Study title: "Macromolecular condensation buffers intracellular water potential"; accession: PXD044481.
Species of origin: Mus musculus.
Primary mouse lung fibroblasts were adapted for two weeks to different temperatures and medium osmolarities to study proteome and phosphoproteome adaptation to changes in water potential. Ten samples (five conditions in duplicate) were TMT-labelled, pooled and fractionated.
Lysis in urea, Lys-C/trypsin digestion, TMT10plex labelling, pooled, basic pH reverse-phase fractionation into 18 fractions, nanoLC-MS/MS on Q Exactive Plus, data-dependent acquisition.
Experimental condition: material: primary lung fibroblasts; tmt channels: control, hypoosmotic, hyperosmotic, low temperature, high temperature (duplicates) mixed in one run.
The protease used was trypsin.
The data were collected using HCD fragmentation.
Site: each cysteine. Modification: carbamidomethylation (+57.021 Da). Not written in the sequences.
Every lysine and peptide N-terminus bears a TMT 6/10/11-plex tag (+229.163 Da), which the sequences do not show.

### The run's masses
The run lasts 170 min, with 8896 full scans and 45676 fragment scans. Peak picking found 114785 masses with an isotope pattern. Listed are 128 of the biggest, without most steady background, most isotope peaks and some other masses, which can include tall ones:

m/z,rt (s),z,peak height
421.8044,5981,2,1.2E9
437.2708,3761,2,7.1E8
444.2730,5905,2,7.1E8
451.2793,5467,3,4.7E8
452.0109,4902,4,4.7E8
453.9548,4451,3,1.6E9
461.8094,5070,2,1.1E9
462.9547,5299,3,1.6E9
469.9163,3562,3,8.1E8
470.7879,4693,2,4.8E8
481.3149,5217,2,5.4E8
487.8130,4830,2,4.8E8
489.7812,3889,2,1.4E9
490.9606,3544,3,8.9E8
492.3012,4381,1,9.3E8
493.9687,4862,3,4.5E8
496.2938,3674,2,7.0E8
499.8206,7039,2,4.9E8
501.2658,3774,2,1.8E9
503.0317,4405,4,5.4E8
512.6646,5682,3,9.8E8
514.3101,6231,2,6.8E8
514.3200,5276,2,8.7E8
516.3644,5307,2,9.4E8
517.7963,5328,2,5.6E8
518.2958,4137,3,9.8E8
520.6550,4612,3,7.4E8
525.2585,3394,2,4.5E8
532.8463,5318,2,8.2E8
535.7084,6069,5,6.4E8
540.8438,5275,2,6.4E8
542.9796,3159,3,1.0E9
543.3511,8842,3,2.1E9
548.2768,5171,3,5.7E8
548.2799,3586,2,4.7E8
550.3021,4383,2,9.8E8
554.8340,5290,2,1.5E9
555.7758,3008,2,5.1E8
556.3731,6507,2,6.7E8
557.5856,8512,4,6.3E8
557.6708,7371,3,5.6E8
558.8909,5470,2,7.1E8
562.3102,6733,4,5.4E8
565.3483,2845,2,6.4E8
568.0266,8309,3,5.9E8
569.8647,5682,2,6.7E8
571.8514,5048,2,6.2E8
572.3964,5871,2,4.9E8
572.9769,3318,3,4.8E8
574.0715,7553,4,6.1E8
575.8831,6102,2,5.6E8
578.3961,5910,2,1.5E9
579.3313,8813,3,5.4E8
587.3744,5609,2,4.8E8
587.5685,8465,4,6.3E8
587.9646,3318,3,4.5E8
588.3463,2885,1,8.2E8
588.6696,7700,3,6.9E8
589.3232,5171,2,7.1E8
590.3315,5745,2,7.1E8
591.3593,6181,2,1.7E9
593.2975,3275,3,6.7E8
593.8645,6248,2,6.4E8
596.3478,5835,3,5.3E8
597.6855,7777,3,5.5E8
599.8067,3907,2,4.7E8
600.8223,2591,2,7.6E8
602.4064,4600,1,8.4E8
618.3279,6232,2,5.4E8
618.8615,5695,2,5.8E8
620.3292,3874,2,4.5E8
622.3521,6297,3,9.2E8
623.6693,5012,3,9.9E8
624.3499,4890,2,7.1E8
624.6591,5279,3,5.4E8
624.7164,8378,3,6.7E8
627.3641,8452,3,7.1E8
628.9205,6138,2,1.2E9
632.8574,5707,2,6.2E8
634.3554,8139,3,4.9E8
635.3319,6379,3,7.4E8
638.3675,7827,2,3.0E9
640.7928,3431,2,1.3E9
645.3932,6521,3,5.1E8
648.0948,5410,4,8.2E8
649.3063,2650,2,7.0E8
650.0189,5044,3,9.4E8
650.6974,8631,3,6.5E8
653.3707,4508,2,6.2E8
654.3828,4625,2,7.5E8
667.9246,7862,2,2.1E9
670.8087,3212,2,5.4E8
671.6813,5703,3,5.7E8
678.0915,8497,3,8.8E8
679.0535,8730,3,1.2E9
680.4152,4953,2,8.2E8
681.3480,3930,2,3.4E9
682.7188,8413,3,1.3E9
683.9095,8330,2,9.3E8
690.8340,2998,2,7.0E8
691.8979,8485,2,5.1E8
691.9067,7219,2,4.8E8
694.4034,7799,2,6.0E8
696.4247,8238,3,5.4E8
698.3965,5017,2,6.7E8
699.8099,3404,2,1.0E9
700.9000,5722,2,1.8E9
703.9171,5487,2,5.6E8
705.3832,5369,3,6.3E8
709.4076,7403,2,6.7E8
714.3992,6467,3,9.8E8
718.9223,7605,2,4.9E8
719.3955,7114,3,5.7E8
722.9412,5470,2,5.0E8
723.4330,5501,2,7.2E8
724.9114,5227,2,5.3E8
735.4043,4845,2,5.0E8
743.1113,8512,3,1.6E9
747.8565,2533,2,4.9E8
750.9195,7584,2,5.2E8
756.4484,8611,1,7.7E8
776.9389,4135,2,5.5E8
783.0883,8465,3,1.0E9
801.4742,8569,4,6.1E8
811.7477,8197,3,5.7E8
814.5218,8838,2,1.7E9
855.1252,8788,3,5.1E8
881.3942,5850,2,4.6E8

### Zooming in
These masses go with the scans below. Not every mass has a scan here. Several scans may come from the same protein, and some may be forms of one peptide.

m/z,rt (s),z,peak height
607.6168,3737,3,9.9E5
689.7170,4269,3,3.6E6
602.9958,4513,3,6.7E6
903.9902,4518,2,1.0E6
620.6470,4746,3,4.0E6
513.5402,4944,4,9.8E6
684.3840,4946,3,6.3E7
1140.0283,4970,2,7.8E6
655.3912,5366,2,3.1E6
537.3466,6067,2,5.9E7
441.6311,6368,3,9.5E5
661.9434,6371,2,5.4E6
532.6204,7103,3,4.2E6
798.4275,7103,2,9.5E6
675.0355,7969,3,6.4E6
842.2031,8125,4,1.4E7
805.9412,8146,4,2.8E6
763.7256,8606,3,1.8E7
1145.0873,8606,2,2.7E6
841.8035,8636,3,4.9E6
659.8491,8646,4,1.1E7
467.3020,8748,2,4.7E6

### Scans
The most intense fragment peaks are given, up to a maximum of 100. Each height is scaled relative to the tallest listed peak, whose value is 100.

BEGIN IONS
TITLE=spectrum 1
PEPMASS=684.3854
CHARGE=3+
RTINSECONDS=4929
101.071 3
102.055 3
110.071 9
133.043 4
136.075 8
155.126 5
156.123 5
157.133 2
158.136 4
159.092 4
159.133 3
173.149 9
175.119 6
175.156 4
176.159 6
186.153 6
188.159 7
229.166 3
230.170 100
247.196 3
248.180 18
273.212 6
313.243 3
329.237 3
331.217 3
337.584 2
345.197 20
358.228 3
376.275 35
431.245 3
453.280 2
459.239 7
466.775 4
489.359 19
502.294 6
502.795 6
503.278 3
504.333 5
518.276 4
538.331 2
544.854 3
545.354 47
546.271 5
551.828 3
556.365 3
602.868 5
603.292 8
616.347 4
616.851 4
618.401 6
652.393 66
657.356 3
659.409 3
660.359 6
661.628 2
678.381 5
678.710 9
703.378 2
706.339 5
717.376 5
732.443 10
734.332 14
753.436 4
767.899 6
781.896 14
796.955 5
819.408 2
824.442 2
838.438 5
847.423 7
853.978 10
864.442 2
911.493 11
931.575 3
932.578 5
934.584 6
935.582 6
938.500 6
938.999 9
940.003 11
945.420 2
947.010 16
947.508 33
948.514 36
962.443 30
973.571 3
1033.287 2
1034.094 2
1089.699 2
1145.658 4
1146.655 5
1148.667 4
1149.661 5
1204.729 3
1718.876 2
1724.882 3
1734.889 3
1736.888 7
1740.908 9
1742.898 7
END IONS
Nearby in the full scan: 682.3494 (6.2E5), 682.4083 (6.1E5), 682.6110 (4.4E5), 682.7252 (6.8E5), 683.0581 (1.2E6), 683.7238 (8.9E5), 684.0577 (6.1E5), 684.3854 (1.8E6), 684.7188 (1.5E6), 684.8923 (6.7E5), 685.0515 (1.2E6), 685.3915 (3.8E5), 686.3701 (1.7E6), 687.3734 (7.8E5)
Possible peptides:
#1 DNSGMIDKNELK (confidence 99%)
Matched peaks:
tag ion	230.17
y5++	545.35
y1+	376.28
b7+	962.44
b1+	345.20
y2+	489.36
b5+	734.33
b10++	781.90
y11++	853.98
y4+	732.44
parent-NH3+++	678.71
b4+	603.29
b2+	459.24
b6+	847.42
y3+	618.40
b8++	660.36
b3+	546.27
parent-H2O+++	678.38
b11++	838.44
a5+	706.34
y6++	602.87
b9++	717.38
y10++	796.96
a3+	518.28
y9++	753.44
a2+	431.25
y7++	659.41
imm. E	102.06
y6+	1204.73
b7-NH3+	945.42
y5+	1089.70

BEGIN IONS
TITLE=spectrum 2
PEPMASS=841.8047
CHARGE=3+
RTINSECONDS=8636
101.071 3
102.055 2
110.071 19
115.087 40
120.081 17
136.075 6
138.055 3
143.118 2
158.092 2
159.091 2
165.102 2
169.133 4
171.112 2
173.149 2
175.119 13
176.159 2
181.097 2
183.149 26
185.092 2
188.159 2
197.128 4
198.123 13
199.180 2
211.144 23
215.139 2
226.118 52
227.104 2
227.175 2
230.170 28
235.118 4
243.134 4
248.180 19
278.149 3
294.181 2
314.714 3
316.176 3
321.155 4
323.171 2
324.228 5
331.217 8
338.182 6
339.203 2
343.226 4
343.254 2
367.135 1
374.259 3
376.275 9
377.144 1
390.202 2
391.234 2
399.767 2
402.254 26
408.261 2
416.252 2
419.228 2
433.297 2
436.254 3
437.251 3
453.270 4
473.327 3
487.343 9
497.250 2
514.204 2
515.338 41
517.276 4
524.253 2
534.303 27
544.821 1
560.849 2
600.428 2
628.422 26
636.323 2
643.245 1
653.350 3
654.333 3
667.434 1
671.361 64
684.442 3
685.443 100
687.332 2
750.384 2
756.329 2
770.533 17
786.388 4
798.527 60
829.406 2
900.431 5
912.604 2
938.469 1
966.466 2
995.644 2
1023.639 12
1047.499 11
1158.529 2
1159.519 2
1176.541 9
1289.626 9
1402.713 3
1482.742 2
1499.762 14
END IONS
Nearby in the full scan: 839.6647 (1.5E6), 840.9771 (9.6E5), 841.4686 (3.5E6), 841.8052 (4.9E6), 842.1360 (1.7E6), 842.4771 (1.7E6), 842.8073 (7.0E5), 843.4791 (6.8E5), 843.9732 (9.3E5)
Possible peptides:
#1 TAILGLPQPLLEFNDHPVYR as its M+1 isotope (confidence 99%)
Matched peaks:
b5+	685.44
y5+	671.36
b6+	798.53
int. PQ	226.12
b3+	515.34
tag ion	230.17
y4+	534.30
int. LP-CO	183.15
b4+	628.42
b2+	402.25
int. LP	211.14
imm. H	110.07
a6+	770.53
imm. F	120.08
y12+	1499.76
y1+	175.12
int. PQ-CO	198.12
b8+	1023.64
y8+	1047.50
y10+	1289.63
y9+	1176.54
a3+	487.34
b1+	331.22
imm. Y	136.08
y2+	338.18
y7+	900.43
int. PLL	324.23
y4-NH3+	517.28
int. PV	197.13
int. PV-CO	169.13
int. PLLE	453.27
int. LE	243.13
y2-NH3+	321.16
int. HP	235.12
y6+	786.39
a2+	374.26
imm. Q	101.07
int. LPQP	436.25
y5-NH3+	654.33
y11+	1402.71
y3+	437.25
a8+	995.64
y12-NH3+	1482.74
int. LE-CO	215.14
int. PQP	323.17
y12++	750.38
a4+	600.43
y1-NH3+	158.09
y8++	524.25
int. IL-CO	199.18
imm. E	102.06
y9-NH3+	1159.52
int. LG-CO	143.12
int. FNDH	514.20
y9-H2O+	1158.53
int. LPQ	339.20
int. LG	171.11
int. HPVY	497.25
int. IL	227.18
int. LEF	390.20
int. FND	377.14
b5-H2O+	667.43
int. NDH	367.14

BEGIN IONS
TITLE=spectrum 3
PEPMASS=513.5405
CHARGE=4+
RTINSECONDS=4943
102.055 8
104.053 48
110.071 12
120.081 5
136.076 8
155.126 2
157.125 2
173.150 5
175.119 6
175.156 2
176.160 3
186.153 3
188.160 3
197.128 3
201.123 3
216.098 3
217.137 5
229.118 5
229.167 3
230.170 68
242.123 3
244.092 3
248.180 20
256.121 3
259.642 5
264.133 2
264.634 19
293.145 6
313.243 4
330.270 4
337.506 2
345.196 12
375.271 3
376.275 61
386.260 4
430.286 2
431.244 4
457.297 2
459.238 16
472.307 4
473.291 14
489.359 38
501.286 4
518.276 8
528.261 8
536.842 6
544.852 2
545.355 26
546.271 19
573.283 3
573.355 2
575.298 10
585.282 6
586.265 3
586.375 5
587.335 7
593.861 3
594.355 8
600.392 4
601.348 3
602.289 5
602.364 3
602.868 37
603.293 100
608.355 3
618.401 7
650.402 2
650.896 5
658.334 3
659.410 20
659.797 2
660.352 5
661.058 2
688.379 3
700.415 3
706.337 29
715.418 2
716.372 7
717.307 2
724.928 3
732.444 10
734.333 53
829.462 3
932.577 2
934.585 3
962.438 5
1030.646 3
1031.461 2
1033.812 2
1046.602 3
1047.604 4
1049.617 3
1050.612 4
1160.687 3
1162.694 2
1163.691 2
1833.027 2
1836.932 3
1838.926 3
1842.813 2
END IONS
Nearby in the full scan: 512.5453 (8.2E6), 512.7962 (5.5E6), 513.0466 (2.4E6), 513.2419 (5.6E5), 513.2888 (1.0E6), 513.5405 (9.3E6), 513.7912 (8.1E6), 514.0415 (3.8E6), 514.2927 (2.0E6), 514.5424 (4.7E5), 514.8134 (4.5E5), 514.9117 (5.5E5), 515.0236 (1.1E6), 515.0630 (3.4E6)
The same neutral mass as scan 1, at another charge and at about the same time. Shared peaks include that scan's b8++, y1+, y2+, y3+, y4+, y5++, y6++ and y7++.
Possible peptides:
#1 DNSGMIDKNELK (confidence 99%)
Matched peaks:
b4+	603.29
tag ion	230.17
y1+	376.28
b5+	734.33
imm. M	104.05
y2+	489.36
y6++	602.87
a5+	706.34
y5++	545.36
y7++	659.41
b3+	546.27
b2+	459.24
int. DK	473.29
b1+	345.20
y4+	732.44
a4+	575.30
y6-NH3++	594.36
b3-H2O+	528.26
imm. E	102.06
a3+	518.28
int. DKN	587.34
int. DKNE	716.37
y3+	618.40
b4-H2O+	585.28
y5-NH3++	536.84
int. IDK	586.38
int. ID	229.12
b7+	962.44
b8++	660.35
y7-NH3++	650.90
y3-H2O+	600.39
int. KN	472.31
a2+	431.24
b4-NH3+	586.27
y6-H2O++	593.86
int. IDKN	700.42
y8++	724.93
int. NE	244.09
int. ID-CO	201.12
int. NE-CO	216.10
int. KNE	601.35
y4-NH3+	715.42
b5-NH3+	717.31
y7-H2O++	650.40

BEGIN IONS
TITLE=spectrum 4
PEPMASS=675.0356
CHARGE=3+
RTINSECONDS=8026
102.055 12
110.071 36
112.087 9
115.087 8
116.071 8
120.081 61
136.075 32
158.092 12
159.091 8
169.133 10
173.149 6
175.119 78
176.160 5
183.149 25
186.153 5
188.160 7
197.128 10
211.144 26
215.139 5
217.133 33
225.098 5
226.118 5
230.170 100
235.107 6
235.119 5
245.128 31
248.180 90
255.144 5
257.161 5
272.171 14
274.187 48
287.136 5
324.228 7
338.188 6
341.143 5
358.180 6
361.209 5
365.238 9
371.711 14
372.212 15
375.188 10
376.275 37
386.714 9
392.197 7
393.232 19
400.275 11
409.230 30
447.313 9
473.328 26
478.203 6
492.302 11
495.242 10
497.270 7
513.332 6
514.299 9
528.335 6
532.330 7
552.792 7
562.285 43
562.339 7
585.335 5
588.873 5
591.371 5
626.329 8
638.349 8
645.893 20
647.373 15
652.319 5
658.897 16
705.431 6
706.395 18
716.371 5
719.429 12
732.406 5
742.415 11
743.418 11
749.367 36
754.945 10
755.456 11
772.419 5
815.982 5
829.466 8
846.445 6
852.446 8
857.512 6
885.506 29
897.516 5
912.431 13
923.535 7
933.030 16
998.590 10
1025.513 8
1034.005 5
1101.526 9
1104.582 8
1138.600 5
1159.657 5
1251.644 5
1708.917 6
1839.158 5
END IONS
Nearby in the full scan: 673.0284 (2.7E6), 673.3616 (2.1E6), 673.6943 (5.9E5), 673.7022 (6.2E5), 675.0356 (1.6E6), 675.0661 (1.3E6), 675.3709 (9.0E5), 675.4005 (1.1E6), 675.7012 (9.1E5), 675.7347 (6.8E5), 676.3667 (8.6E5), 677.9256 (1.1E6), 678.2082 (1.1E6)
Possible peptides:
#1 MSNIPLLLYPQDHPR (confidence 99%)
Matched peaks:
tag ion	230.17
y1+	175.12
b3+	562.29
imm. H	110.07
y6+	749.37
imm. Y	136.08
y3+	409.23
b6+	885.51
y2+	272.17
y7+	912.43
y1-NH3+	158.09
y6++	375.19
b7+	998.59
imm. R-NH3	112.09
y8+	1025.51
int. IPL	324.23
int. PQDH	478.20
a6+	857.51
y2-NH3+	255.14
int. PQD	341.14
b1+	361.21
b5+	772.42
y9+	1138.60
y5+	652.32

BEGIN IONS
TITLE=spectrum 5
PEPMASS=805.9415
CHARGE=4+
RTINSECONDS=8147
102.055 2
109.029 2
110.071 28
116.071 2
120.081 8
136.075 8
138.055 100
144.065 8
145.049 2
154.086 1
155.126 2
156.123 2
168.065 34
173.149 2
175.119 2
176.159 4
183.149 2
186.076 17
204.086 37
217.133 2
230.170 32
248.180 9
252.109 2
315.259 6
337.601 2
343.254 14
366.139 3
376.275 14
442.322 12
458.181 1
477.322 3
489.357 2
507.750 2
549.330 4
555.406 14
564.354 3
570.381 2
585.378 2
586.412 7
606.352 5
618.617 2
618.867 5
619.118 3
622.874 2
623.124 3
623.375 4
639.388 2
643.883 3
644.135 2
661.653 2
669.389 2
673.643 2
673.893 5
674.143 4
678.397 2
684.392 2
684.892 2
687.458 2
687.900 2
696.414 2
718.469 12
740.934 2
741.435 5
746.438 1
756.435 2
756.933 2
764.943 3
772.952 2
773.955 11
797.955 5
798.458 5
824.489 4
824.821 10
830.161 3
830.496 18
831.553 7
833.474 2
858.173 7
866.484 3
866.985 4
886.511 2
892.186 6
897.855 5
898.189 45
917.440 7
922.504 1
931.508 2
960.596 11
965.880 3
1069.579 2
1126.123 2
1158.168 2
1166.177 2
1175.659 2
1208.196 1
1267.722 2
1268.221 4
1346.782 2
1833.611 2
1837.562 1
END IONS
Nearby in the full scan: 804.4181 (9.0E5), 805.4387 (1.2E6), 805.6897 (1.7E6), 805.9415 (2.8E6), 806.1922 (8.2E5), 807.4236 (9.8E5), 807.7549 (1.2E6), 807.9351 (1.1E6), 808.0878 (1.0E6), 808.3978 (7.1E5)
Possible peptides:
#1 LVLYLEHNLEKN[+730.2644]STK as its M+2 isotope (confidence 90%)
Matched peaks:
HexNAc fragment oxonium	138.06
Y1+++ isotope	898.19
HexNAc oxonium	204.09
HexNAc-2H2O oxonium	168.07
tag ion	230.17
imm. H	110.07
Y0+++ isotope	830.50
HexNAc-H2O oxonium	186.08
y1+	376.28
b3+	555.41
b1+	343.25
b2+	442.32
b4+	718.47
b6+	960.60
HexNAc fragment oxonium	144.07
imm. Y	136.08
b5+	831.55
a1+	315.26
Y1+++	897.86
Y1++++ isotope	673.89
b8++	606.35
b7++	549.33
Y1++++ 2nd isotope	674.14
Y0++++ 2nd isotope	623.38
Y0++++ isotope	623.12
Y0+++	830.16
y2+	477.32
y9++	764.94
y3+	564.35
HexHexNAc oxonium	366.14
imm. E	102.06
y8-NH3++	687.90
y8++	696.41
y7++	639.39
y9-NH3++ isotope	756.93
y4+	678.40
int. HN	252.11
Y0++++	622.87
Y1++++	673.64
y9-NH3++	756.44

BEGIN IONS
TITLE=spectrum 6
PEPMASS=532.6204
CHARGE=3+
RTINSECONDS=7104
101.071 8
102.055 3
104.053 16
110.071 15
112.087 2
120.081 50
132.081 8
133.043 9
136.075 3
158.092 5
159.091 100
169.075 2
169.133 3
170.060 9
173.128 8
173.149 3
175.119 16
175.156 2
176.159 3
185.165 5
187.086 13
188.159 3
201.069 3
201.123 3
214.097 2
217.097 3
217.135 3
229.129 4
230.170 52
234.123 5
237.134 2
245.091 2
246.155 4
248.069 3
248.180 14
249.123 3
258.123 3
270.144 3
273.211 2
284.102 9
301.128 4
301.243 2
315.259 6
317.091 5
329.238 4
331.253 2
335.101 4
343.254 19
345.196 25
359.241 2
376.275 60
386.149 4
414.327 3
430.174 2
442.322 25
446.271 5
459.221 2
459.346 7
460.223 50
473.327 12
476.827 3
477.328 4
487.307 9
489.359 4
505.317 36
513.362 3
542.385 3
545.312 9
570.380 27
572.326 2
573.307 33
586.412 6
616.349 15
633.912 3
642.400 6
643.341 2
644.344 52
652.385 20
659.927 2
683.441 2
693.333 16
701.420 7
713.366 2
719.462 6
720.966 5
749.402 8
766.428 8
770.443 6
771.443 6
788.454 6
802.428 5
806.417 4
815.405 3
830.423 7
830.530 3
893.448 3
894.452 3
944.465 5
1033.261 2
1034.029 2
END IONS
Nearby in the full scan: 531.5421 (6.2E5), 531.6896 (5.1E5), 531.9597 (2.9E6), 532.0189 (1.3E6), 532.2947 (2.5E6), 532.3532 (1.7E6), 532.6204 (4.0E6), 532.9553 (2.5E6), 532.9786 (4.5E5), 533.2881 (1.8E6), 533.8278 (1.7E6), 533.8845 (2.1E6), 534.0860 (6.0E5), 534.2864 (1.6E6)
Possible peptides:
#1 N[+0.9840]DIAWNFEK (confidence 99%)
Matched peaks:
imm. W	159.09
y1+	376.28
b4+	644.34
tag ion	230.17
b2+	460.22
imm. F	120.08
y2+	505.32
b3+	573.31
b1+	345.20
y3+	652.39
a4+	616.35
a3+	545.31
y2-H2O+	487.31
y4+	766.43
y4-NH3+	749.40
b5+	830.42
a5+	802.43
b6+	944.47
int. WN	301.13
imm. E	102.06
int. AW	258.12

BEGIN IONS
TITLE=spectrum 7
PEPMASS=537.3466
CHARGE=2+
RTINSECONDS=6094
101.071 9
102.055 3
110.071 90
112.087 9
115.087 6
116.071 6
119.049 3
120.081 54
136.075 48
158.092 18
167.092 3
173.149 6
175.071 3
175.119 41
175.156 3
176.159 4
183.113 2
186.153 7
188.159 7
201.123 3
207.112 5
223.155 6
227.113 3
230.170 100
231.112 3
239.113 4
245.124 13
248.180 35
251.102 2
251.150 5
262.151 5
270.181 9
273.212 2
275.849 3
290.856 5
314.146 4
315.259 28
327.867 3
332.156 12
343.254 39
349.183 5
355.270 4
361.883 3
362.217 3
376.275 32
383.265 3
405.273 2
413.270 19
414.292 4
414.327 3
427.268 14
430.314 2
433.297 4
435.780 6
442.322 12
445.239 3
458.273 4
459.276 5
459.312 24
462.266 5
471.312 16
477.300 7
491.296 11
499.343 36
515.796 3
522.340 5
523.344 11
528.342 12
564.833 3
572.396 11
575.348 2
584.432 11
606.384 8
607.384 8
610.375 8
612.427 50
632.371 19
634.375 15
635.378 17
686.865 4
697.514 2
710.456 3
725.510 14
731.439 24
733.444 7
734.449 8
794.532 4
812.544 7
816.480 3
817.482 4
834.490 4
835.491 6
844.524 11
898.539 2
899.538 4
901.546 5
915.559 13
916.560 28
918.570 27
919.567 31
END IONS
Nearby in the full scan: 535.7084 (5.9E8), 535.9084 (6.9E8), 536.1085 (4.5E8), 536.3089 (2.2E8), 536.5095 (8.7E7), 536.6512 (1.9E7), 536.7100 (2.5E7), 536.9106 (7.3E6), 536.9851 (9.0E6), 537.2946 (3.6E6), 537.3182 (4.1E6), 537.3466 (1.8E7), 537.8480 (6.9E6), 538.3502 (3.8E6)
Possible peptides:
#1 LVGIISSR (confidence 99%)
Matched peaks:
tag ion	230.17
b4+	612.43
y1+	175.12
b1+	343.25
b3+	499.34
a1+	315.26
y7+	731.44
y6+	632.37
y1-NH3+	158.09
b5+	725.51
y2-NH3+	245.12
parent-H2O++	528.34
y3-NH3+	332.16
b2+	442.32
a4+	584.43
imm. R-NH3	112.09
int. VGI	270.18
b6+	812.54
y3+	349.18
y4+	462.27
y2+	262.15
b6-H2O+	794.53
y4-NH3+	445.24
int. VGII	383.27
a2+	414.33
a5+	697.51
y5+	575.35

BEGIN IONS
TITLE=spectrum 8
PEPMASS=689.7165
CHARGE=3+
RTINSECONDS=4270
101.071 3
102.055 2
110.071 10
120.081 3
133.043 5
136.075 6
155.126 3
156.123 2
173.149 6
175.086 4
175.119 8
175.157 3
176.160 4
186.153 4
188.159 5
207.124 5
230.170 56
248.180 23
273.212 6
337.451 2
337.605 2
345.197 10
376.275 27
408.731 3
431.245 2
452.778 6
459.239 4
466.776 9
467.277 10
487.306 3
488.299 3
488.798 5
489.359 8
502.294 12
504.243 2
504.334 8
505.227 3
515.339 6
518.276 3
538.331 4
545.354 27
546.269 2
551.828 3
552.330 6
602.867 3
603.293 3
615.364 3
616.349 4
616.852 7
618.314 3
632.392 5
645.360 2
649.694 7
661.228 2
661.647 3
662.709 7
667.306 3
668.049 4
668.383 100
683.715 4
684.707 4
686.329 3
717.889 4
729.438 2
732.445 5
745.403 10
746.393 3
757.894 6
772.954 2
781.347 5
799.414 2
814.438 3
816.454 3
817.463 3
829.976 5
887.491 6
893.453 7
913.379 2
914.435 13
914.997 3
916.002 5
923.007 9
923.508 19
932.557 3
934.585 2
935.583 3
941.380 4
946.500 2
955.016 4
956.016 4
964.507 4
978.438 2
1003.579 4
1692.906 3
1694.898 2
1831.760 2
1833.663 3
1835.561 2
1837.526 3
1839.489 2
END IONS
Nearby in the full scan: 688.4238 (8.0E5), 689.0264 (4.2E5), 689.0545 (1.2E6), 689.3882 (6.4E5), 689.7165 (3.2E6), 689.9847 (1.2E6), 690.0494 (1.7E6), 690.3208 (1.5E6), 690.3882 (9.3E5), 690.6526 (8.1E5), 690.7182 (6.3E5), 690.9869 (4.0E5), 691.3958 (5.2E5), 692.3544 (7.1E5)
Against scan 1, the neutral mass is about 15.99 Da heavier. Recurring here: scan 1's b2+, b3+, b4+, y1+, y2+, y4+, y5++ and y6++. Shifted by that mass: that scan's b7+ to 978.44.
Possible peptides:
#1 DNSGM[+15.9949]IDKNELK (confidence 99%)
Matched peaks:
parent-CH4SO+++	668.38
tag ion	230.17
y5++	545.35
y1+	376.28
b7-CH4SO+	914.44
b1+	345.20
y2+	489.36
y4+	732.45
b2+	459.24
parent-H2O+++	683.72
b4+	603.29
b5-CH4SO+	686.33
a3+	518.28
y6++	602.87
b3+	546.27
b6-CH4SO+	799.41
imm. E	102.06
b7+	978.44
a2+	431.25

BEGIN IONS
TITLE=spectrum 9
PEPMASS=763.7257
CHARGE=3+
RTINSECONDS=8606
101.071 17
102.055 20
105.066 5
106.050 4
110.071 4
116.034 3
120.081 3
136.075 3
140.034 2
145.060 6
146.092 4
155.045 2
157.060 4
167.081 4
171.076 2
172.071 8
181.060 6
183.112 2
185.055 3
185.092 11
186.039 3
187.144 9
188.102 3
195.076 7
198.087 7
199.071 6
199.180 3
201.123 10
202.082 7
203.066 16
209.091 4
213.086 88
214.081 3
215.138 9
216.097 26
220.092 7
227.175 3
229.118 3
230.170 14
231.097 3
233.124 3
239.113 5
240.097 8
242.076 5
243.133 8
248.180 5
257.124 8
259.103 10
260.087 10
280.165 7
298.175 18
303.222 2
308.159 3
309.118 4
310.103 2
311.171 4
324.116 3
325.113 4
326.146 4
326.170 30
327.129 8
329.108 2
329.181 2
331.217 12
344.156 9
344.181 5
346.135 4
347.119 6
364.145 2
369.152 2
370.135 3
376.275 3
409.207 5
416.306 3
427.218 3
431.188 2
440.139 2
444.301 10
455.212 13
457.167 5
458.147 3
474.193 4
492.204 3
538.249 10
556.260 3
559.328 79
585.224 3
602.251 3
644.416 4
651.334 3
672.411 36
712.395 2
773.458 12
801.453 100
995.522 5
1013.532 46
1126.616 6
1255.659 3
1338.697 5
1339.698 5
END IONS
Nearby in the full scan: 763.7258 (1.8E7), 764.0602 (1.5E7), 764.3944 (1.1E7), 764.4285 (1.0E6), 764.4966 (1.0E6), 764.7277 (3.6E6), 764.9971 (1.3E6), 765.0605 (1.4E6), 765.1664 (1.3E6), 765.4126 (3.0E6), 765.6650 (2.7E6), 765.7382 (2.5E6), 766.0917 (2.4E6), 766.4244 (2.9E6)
Possible peptides:
#1 TIDIEPDIETLLSQQSGNS (confidence 99%)
Matched peaks:
b5+	801.45
int. PD	213.09
b3+	559.33
b7+	1013.53
b4+	672.41
int. PDI	326.17
int. SQ	216.10
imm. E	102.06
imm. Q	101.07
y2-NH3+	203.07
tag ion	230.17
int. DIEP	455.21
b1+	331.22
a5+	773.46
int. PD-CO	185.09
int. LS	201.12
b2+	444.30
y3-H2O+	259.10
y3-NH3+	260.09
int. TL	215.14
int. SQQ	344.16
int. TL-CO	187.14
int. IE	243.13
int. GN	172.07
int. QQ	257.12
int. SQ-H2O	198.09
y2-H2O+	202.08
y2+	220.09
int. SG	145.06
y4-NH3+	347.12
b8+	1126.62
int. IET	344.18
b7-H2O+	995.52
b10-H2O+ isotope	1339.70
b10-H2O+	1338.70
y4-H2O+	346.14
y1+	106.05
y5-H2O+	474.19
a4+	644.42
int. SQQ-H2O	326.15
int. LSQ-H2O	311.17
int. ET	231.10
int. SQ-CO	188.10
y6-H2O+	602.25
int. ID	229.12
int. LL-CO	199.18
int. PDIET	556.26
a2+	416.31
y5+	492.20
b9+	1255.66
int. LL	227.18
int. SQQS	431.19
a1+	303.22
int. LSQ	329.18
y4+	364.15
int. LS-H2O	183.11

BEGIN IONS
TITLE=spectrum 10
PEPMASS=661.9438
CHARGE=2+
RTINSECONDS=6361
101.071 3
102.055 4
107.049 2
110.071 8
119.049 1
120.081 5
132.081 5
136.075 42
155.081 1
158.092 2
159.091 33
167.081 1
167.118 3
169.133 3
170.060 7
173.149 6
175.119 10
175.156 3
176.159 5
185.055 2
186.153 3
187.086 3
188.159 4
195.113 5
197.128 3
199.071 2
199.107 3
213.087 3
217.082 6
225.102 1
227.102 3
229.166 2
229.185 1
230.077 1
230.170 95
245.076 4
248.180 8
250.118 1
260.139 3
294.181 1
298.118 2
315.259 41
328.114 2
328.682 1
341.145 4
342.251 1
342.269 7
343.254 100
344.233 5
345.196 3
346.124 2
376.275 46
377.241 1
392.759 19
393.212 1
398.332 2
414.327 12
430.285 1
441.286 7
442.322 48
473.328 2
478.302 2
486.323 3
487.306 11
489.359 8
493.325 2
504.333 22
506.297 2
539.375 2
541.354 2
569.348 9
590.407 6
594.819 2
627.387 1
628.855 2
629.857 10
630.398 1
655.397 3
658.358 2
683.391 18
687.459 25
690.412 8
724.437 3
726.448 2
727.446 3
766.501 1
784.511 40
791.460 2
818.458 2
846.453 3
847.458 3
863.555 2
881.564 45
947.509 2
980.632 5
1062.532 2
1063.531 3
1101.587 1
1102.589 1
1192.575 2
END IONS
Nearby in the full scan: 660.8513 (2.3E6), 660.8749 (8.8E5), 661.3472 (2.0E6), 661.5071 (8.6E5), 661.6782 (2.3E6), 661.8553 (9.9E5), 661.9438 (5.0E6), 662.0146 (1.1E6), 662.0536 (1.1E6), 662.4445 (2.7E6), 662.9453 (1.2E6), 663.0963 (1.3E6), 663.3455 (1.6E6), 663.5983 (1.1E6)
Possible peptides:
#1 IVPPPTLK (confidence 99%)
Matched peaks:
b1+	343.25
tag ion	230.17
b2+	442.32
y1+	376.28
y6+	881.56
a1+	315.26
y5+	784.51
y4+	687.46
y5++	392.76
a2+	414.33
y2+	489.36
y6++	441.29
y3+	590.41
y4++	344.23
int. PP	195.11
y7+	980.63
int. PP-CO	167.12
int. VP-CO	169.13
int. PT	199.11
int. VP	197.13
int. PPPTL	506.30
b3+	539.38
y6-H2O+	863.56
y5-H2O+	766.50
int. PPPT	393.21
int. VPP	294.18
Looks chimeric with: LPENYTDETWQK/3 at m/z 661.35, with y2+ 504.33, b3+ 569.35, b4+ 683.39, y3+ 690.41, y4+ 791.46, b5+ 846.45, b7+ 1062.53

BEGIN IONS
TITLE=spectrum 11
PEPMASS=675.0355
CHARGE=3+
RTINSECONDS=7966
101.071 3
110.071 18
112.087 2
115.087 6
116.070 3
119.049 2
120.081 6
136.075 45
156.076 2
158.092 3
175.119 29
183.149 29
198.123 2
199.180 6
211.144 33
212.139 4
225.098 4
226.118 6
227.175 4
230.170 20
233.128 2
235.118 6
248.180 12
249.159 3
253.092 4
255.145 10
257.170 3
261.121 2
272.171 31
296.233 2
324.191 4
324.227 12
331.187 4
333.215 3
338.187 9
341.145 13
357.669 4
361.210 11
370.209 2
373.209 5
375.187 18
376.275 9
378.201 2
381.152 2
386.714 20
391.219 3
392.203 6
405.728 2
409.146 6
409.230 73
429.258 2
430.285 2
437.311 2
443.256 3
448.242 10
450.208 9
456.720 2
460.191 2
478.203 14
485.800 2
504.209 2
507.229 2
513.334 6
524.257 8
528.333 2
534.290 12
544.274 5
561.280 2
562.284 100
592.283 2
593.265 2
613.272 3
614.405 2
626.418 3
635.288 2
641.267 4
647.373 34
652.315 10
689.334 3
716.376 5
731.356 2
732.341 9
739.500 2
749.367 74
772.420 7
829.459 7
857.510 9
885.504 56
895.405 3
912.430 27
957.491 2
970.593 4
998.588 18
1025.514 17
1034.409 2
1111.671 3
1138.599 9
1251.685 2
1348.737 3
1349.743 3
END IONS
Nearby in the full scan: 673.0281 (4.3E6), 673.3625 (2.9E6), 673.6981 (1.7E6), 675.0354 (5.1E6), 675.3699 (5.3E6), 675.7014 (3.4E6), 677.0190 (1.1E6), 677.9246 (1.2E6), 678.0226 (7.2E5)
Same precursor as scan 4. Shared peaks include scan 4's y2+, y3+, y5+, y6+, y6++, y7+, y8+ and y9+.
Possible peptides:
#1 MSNIPLLLYPQDHPR (confidence 99%)
Matched peaks:
b3+	562.28
y6+	749.37
y3+	409.23
b6+	885.50
imm. Y	136.08
int. IP	211.14
y2+	272.17
int. IP-CO	183.15
y1+	175.12
y7+	912.43
tag ion	230.17
y6++	375.19
b7+	998.59
imm. H	110.07
y8+	1025.51
int. PQDH	478.20
int. PQD	341.15
int. IPL	324.23
a3+	534.29
b1+	361.21
y5+	652.32
y2-NH3+	255.15
b2+	448.24
a6+	857.51
y6-NH3+	732.34
y9+	1138.60
y4+	524.26
b5+	772.42
int. PQ	226.12
int. LL-CO	199.18
int. HP	235.12
y3-NH3+	392.20
b3-H2O+	544.27
int. DH-CO	225.10
int. LL	227.18
a7+	970.59
int. DH	253.09
a1+	333.22
b8+	1111.67
y3-H2O+	391.22
y7-NH3+	895.41
y1-NH3+	158.09
imm. Q	101.07
y11+ isotope	1349.74
y11+	1348.74
y4-NH3+	507.23
y10+	1251.69
y6-H2O+	731.36
int. YP	261.12
y7++	456.72
imm. R-NH3	112.09
int. YP-CO	233.13
int. PQ-CO	198.12
y5-NH3+	635.29
int. YPQD	504.21
int. QDH	381.15
int. IPLL	437.31

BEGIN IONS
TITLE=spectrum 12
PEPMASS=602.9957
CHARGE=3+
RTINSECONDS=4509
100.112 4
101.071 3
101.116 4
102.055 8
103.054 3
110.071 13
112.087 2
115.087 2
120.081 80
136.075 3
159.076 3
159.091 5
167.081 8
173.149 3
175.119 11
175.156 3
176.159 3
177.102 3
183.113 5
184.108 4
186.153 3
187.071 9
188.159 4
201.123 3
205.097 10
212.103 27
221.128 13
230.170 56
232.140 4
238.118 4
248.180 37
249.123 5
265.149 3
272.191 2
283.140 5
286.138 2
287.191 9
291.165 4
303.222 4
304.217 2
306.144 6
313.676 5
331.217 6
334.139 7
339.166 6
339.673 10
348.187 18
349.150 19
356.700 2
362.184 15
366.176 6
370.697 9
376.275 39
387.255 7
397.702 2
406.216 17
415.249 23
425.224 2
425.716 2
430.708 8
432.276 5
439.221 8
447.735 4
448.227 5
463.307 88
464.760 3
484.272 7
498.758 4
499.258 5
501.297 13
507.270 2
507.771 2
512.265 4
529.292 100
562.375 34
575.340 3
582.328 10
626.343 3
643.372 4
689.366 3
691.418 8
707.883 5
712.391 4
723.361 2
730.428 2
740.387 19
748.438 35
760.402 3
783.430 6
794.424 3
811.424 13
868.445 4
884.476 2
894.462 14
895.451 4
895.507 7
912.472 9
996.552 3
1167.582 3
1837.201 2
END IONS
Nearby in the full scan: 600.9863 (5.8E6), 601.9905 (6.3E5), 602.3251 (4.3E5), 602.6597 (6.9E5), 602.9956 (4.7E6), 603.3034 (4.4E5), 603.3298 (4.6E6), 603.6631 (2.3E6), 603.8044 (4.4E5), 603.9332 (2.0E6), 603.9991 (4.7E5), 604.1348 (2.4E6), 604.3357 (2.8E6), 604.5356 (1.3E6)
Possible peptides:
#1 GQNPNATFGEVSK (confidence 99%)
Matched peaks:
b3+	529.29
y2+	463.31
imm. F	120.08
tag ion	230.17
y1+	376.28
y5+	748.44
y3+	562.38
int. NP	212.10
b2+	415.25
b5+	740.39
b7-H2O+	894.46
int. TF-CO	221.13
a3+	501.30
b6+	811.42
int. FG	205.10
b1+	287.19
int. GE	187.07
b7+	912.47
imm. E	102.06
y4+	691.42
int. FGE	334.14
a2+	387.26
y6+	895.51
a6+	783.43
int. TFG	306.14
int. TF	249.12
int. PNA	283.14
b3-NH3+	512.27
b7-NH3+	895.45
int. NP-CO	184.11
a5+	712.39
int. GE-CO	159.08
y7+	996.55
int. FG-CO	177.10
b4+	626.34
imm. Q	101.07
a7+	884.48
y5-H2O+	730.43
int. GEV	286.14
b5-NH3+	723.36

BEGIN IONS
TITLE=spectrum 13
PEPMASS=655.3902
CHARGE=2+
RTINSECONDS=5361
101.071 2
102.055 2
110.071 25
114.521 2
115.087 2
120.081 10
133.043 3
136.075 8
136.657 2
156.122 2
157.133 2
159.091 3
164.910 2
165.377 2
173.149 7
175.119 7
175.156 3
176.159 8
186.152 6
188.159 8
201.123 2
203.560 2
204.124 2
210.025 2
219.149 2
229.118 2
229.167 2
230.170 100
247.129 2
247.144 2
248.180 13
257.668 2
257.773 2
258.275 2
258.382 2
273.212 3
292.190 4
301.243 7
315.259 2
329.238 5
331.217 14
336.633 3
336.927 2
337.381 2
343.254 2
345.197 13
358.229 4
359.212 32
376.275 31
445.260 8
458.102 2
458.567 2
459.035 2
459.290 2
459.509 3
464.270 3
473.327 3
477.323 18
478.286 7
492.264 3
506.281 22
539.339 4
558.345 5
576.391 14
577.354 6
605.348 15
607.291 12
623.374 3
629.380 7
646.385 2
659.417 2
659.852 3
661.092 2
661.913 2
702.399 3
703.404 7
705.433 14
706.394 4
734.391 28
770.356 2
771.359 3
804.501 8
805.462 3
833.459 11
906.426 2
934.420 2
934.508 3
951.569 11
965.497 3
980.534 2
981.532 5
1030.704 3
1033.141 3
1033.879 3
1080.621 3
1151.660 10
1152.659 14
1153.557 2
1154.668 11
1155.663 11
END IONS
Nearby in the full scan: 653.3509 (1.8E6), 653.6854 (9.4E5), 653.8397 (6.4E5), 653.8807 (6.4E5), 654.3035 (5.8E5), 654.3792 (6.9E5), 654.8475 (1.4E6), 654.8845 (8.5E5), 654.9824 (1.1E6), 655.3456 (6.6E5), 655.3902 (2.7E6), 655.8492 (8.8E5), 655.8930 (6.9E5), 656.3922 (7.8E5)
Possible peptides:
#1 EFLDVTK (confidence 90%)
Matched peaks:
tag ion	230.17
b1+	359.21
y1+	376.28
b4+	734.39
b2+	506.28
y2+	477.32
a1+	331.22
y3+	576.39
y6+	951.57
b5+	833.46
imm. F	120.08
y5+	804.50
a2+	478.29
a4+	706.39
b6+	934.51
a5+	805.46
imm. E	102.06
parent-H2O++	646.39

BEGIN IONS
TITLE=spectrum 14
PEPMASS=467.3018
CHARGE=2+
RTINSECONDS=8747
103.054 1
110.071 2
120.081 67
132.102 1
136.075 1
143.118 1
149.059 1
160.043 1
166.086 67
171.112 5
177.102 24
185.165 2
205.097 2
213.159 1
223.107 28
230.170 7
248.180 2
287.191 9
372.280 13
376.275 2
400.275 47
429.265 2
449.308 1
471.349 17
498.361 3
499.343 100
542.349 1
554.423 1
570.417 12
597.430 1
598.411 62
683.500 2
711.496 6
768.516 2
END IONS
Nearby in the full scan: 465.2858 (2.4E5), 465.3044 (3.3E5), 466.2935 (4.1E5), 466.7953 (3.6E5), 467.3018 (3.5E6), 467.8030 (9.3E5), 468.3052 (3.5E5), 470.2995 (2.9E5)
Possible peptides:
#1 GLVVLGF (confidence 99%)
Matched peaks:
b3+	499.34
y1+	166.09
imm. F	120.08
b4+	598.41
b2+	400.28
y2+	223.11
a3+	471.35
a2+	372.28
a4+	570.42
b1+	287.19
tag ion	230.17
b5+	711.50
int. LG	171.11
b6+	768.52
int. LV-CO	185.17
a5+	683.50
y2-H2O+	205.10
int. LG-CO	143.12
int. LV	213.16

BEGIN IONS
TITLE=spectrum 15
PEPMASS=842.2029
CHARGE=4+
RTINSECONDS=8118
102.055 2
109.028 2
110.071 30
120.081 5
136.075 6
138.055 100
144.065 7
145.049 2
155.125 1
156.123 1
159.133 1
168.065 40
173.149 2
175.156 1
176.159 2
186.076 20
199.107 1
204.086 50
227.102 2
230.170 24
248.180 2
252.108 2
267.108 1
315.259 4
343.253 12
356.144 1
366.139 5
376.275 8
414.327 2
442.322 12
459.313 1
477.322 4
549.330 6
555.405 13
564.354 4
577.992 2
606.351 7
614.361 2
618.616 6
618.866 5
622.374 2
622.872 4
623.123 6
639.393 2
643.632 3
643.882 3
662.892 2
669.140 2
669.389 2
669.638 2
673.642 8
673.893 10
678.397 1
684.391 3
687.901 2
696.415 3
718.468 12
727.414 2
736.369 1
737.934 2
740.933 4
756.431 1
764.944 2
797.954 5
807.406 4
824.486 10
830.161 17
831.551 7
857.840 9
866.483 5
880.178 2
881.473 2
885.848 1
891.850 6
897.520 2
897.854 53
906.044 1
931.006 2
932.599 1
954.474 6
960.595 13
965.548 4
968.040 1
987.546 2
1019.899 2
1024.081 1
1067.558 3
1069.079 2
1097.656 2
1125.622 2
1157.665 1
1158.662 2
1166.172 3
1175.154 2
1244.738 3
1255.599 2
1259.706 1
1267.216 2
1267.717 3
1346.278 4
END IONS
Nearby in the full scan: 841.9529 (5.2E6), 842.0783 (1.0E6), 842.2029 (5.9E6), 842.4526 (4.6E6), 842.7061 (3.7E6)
Possible peptides:
#1 LVLYLEHNLEKNSTK with an N-glycan of about 876 Da, composition not settled, taking the precursor as the M+1 isotope peak (confidence 90%)
Matched peaks:
HexNAc fragment oxonium	138.06
Y1+++	897.85
HexNAc oxonium	204.09
HexNAc-2H2O oxonium	168.07
imm. H	110.07
tag ion	230.17
HexNAc-H2O oxonium	186.08
Y0+++	830.16
b3+	555.41
b6+	960.60
b1+	343.25
b2+	442.32
b4+	718.47
Y1++++ isotope	673.89
y1+	376.28
Y1++++	673.64
HexNAc fragment oxonium	144.07
b5+	831.55
b8++	606.35
b7++	549.33
imm. Y	136.08
Y0++++ isotope	623.12
HexHexNAc oxonium	366.14
Y0++++	622.87
Y1++	1346.28
a1+	315.26
Y2+++	965.55
y2+	477.32
y3+	564.35
y8++	696.42
Y0++	1244.74
y9++	764.94
b9++	662.89
imm. E	102.06
a2+	414.33
b10++	727.41
b7+	1097.66
y8-NH3++	687.90
int. HN	252.11
y7++	639.39
y9-NH3++	756.43
y4+	678.40
b11++	906.04
y2-H2O+	459.31
a6+	932.60
y13++	1024.08
int. EH	267.11

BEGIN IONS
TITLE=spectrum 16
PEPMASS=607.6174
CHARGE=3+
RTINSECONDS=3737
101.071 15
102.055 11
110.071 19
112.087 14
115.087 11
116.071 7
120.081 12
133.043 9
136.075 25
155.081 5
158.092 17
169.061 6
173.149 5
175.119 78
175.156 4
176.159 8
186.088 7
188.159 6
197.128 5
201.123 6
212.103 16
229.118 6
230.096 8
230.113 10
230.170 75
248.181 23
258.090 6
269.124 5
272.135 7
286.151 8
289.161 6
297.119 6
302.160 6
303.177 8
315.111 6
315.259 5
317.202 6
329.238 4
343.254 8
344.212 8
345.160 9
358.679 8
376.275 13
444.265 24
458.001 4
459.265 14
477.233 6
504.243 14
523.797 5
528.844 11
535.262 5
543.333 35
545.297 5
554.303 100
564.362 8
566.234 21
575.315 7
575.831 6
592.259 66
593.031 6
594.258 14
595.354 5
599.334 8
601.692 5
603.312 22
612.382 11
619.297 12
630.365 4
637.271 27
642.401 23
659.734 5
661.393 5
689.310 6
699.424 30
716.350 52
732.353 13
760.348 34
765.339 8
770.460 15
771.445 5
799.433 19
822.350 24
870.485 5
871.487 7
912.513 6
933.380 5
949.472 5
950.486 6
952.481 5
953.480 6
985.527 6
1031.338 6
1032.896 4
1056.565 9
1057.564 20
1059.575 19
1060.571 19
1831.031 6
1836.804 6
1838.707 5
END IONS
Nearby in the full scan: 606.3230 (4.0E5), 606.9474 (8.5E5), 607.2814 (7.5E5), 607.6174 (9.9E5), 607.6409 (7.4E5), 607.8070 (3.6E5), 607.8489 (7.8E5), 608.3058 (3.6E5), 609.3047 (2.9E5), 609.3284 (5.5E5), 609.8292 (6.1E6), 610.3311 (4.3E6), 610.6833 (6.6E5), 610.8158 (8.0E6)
Possible peptides:
#1 SCDPAVEDPCGLNR as its M+2 isotope (confidence 99%)
Matched peaks:
y1+	175.12
tag ion	230.17
b3+	592.26
y6+	716.35
b5+	760.35
y1-NH3+	158.09
y4+	459.27
imm. R-NH3	112.09
a5+	732.35
y5+	619.30
imm. E	102.06
imm. C(cam)	133.04
y6++	358.68
y2-NH3+	272.14
b4+	689.31
b1+	317.20
b2+	477.23
int. PCG	315.11
y2+	289.16

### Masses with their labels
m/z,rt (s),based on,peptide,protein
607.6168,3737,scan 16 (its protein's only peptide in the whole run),SCDPAVEDPCGLNR as its M+2 isotope,Xpo5 (rests on one peptide)
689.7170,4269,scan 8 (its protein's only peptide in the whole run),DNSGM[+15.9949]IDKNELK,Pdcd6 (rests on one peptide)
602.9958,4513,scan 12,GQNPNATFGEVSK,Tox4 (or a close relative)
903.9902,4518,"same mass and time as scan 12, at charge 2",GQNPNATFGEVSK,Tox4 (or a close relative)
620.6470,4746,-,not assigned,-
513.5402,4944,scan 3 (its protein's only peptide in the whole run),DNSGMIDKNELK,Pdcd6 (rests on one peptide)
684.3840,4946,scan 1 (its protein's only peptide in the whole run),DNSGMIDKNELK,Pdcd6 (rests on one peptide)
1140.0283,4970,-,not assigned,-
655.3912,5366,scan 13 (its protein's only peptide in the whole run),EFLDVTK,Cstdc1 (rests on one peptide)
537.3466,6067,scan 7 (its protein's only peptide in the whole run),LVGIISSR,Impdh2 (rests on one peptide)
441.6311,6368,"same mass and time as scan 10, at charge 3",IVPPPTLK,Tox4
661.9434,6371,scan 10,IVPPPTLK,Tox4
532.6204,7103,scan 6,N[+0.9840]DIAWNFEK,Gpx1
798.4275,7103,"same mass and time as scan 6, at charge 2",N[+0.9840]DIAWNFEK,Gpx1
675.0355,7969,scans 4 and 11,MSNIPLLLYPQDHPR,Psap
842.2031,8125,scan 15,"LVLYLEHNLEKNSTK carrying about 876 Da of N-glycan of unsettled composition, taking the precursor as the M+1 isotope peak",Psap
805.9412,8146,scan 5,LVLYLEHNLEKN[+730.2644]STK as its M+2 isotope,Psap
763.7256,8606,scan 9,TIDIEPDIETLLSQQSGNS,Gpx1
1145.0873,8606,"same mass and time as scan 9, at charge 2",TIDIEPDIETLLSQQSGNS,Gpx1
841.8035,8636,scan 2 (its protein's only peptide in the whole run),TAILGLPQPLLEFNDHPVYR as its M+1 isotope,Xpo5 (rests on one peptide)
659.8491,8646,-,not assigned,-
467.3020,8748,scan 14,GLVVLGF,Gpx1

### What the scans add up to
- Scans 2 and 16: 2 peptides of Exportin-5 (Xpo5, Q924C1). These scans cover residues 705-718 and 811-830 of its 1204 residues.
- Scans 4, 5, 11 and 15: 2 peptides of Prosaposin (Psap, Q61207). These scans cover residues 171-185 and 448-462 of its 557 residues.
- Scans 6, 9 and 14: 3 peptides of Glutathione peroxidase 1 (Gpx1, P11352). These scans cover residues 68-74, 156-164 and 183-201 of its 201 residues.
- Scans 10 and 12: 2 peptides of TOX high mobility group box family member 4 (Tox4, Q8BU11). These scans cover residues 243-255 and 493-500 of its 619 residues. 1 of the peptides could also come from a close relative.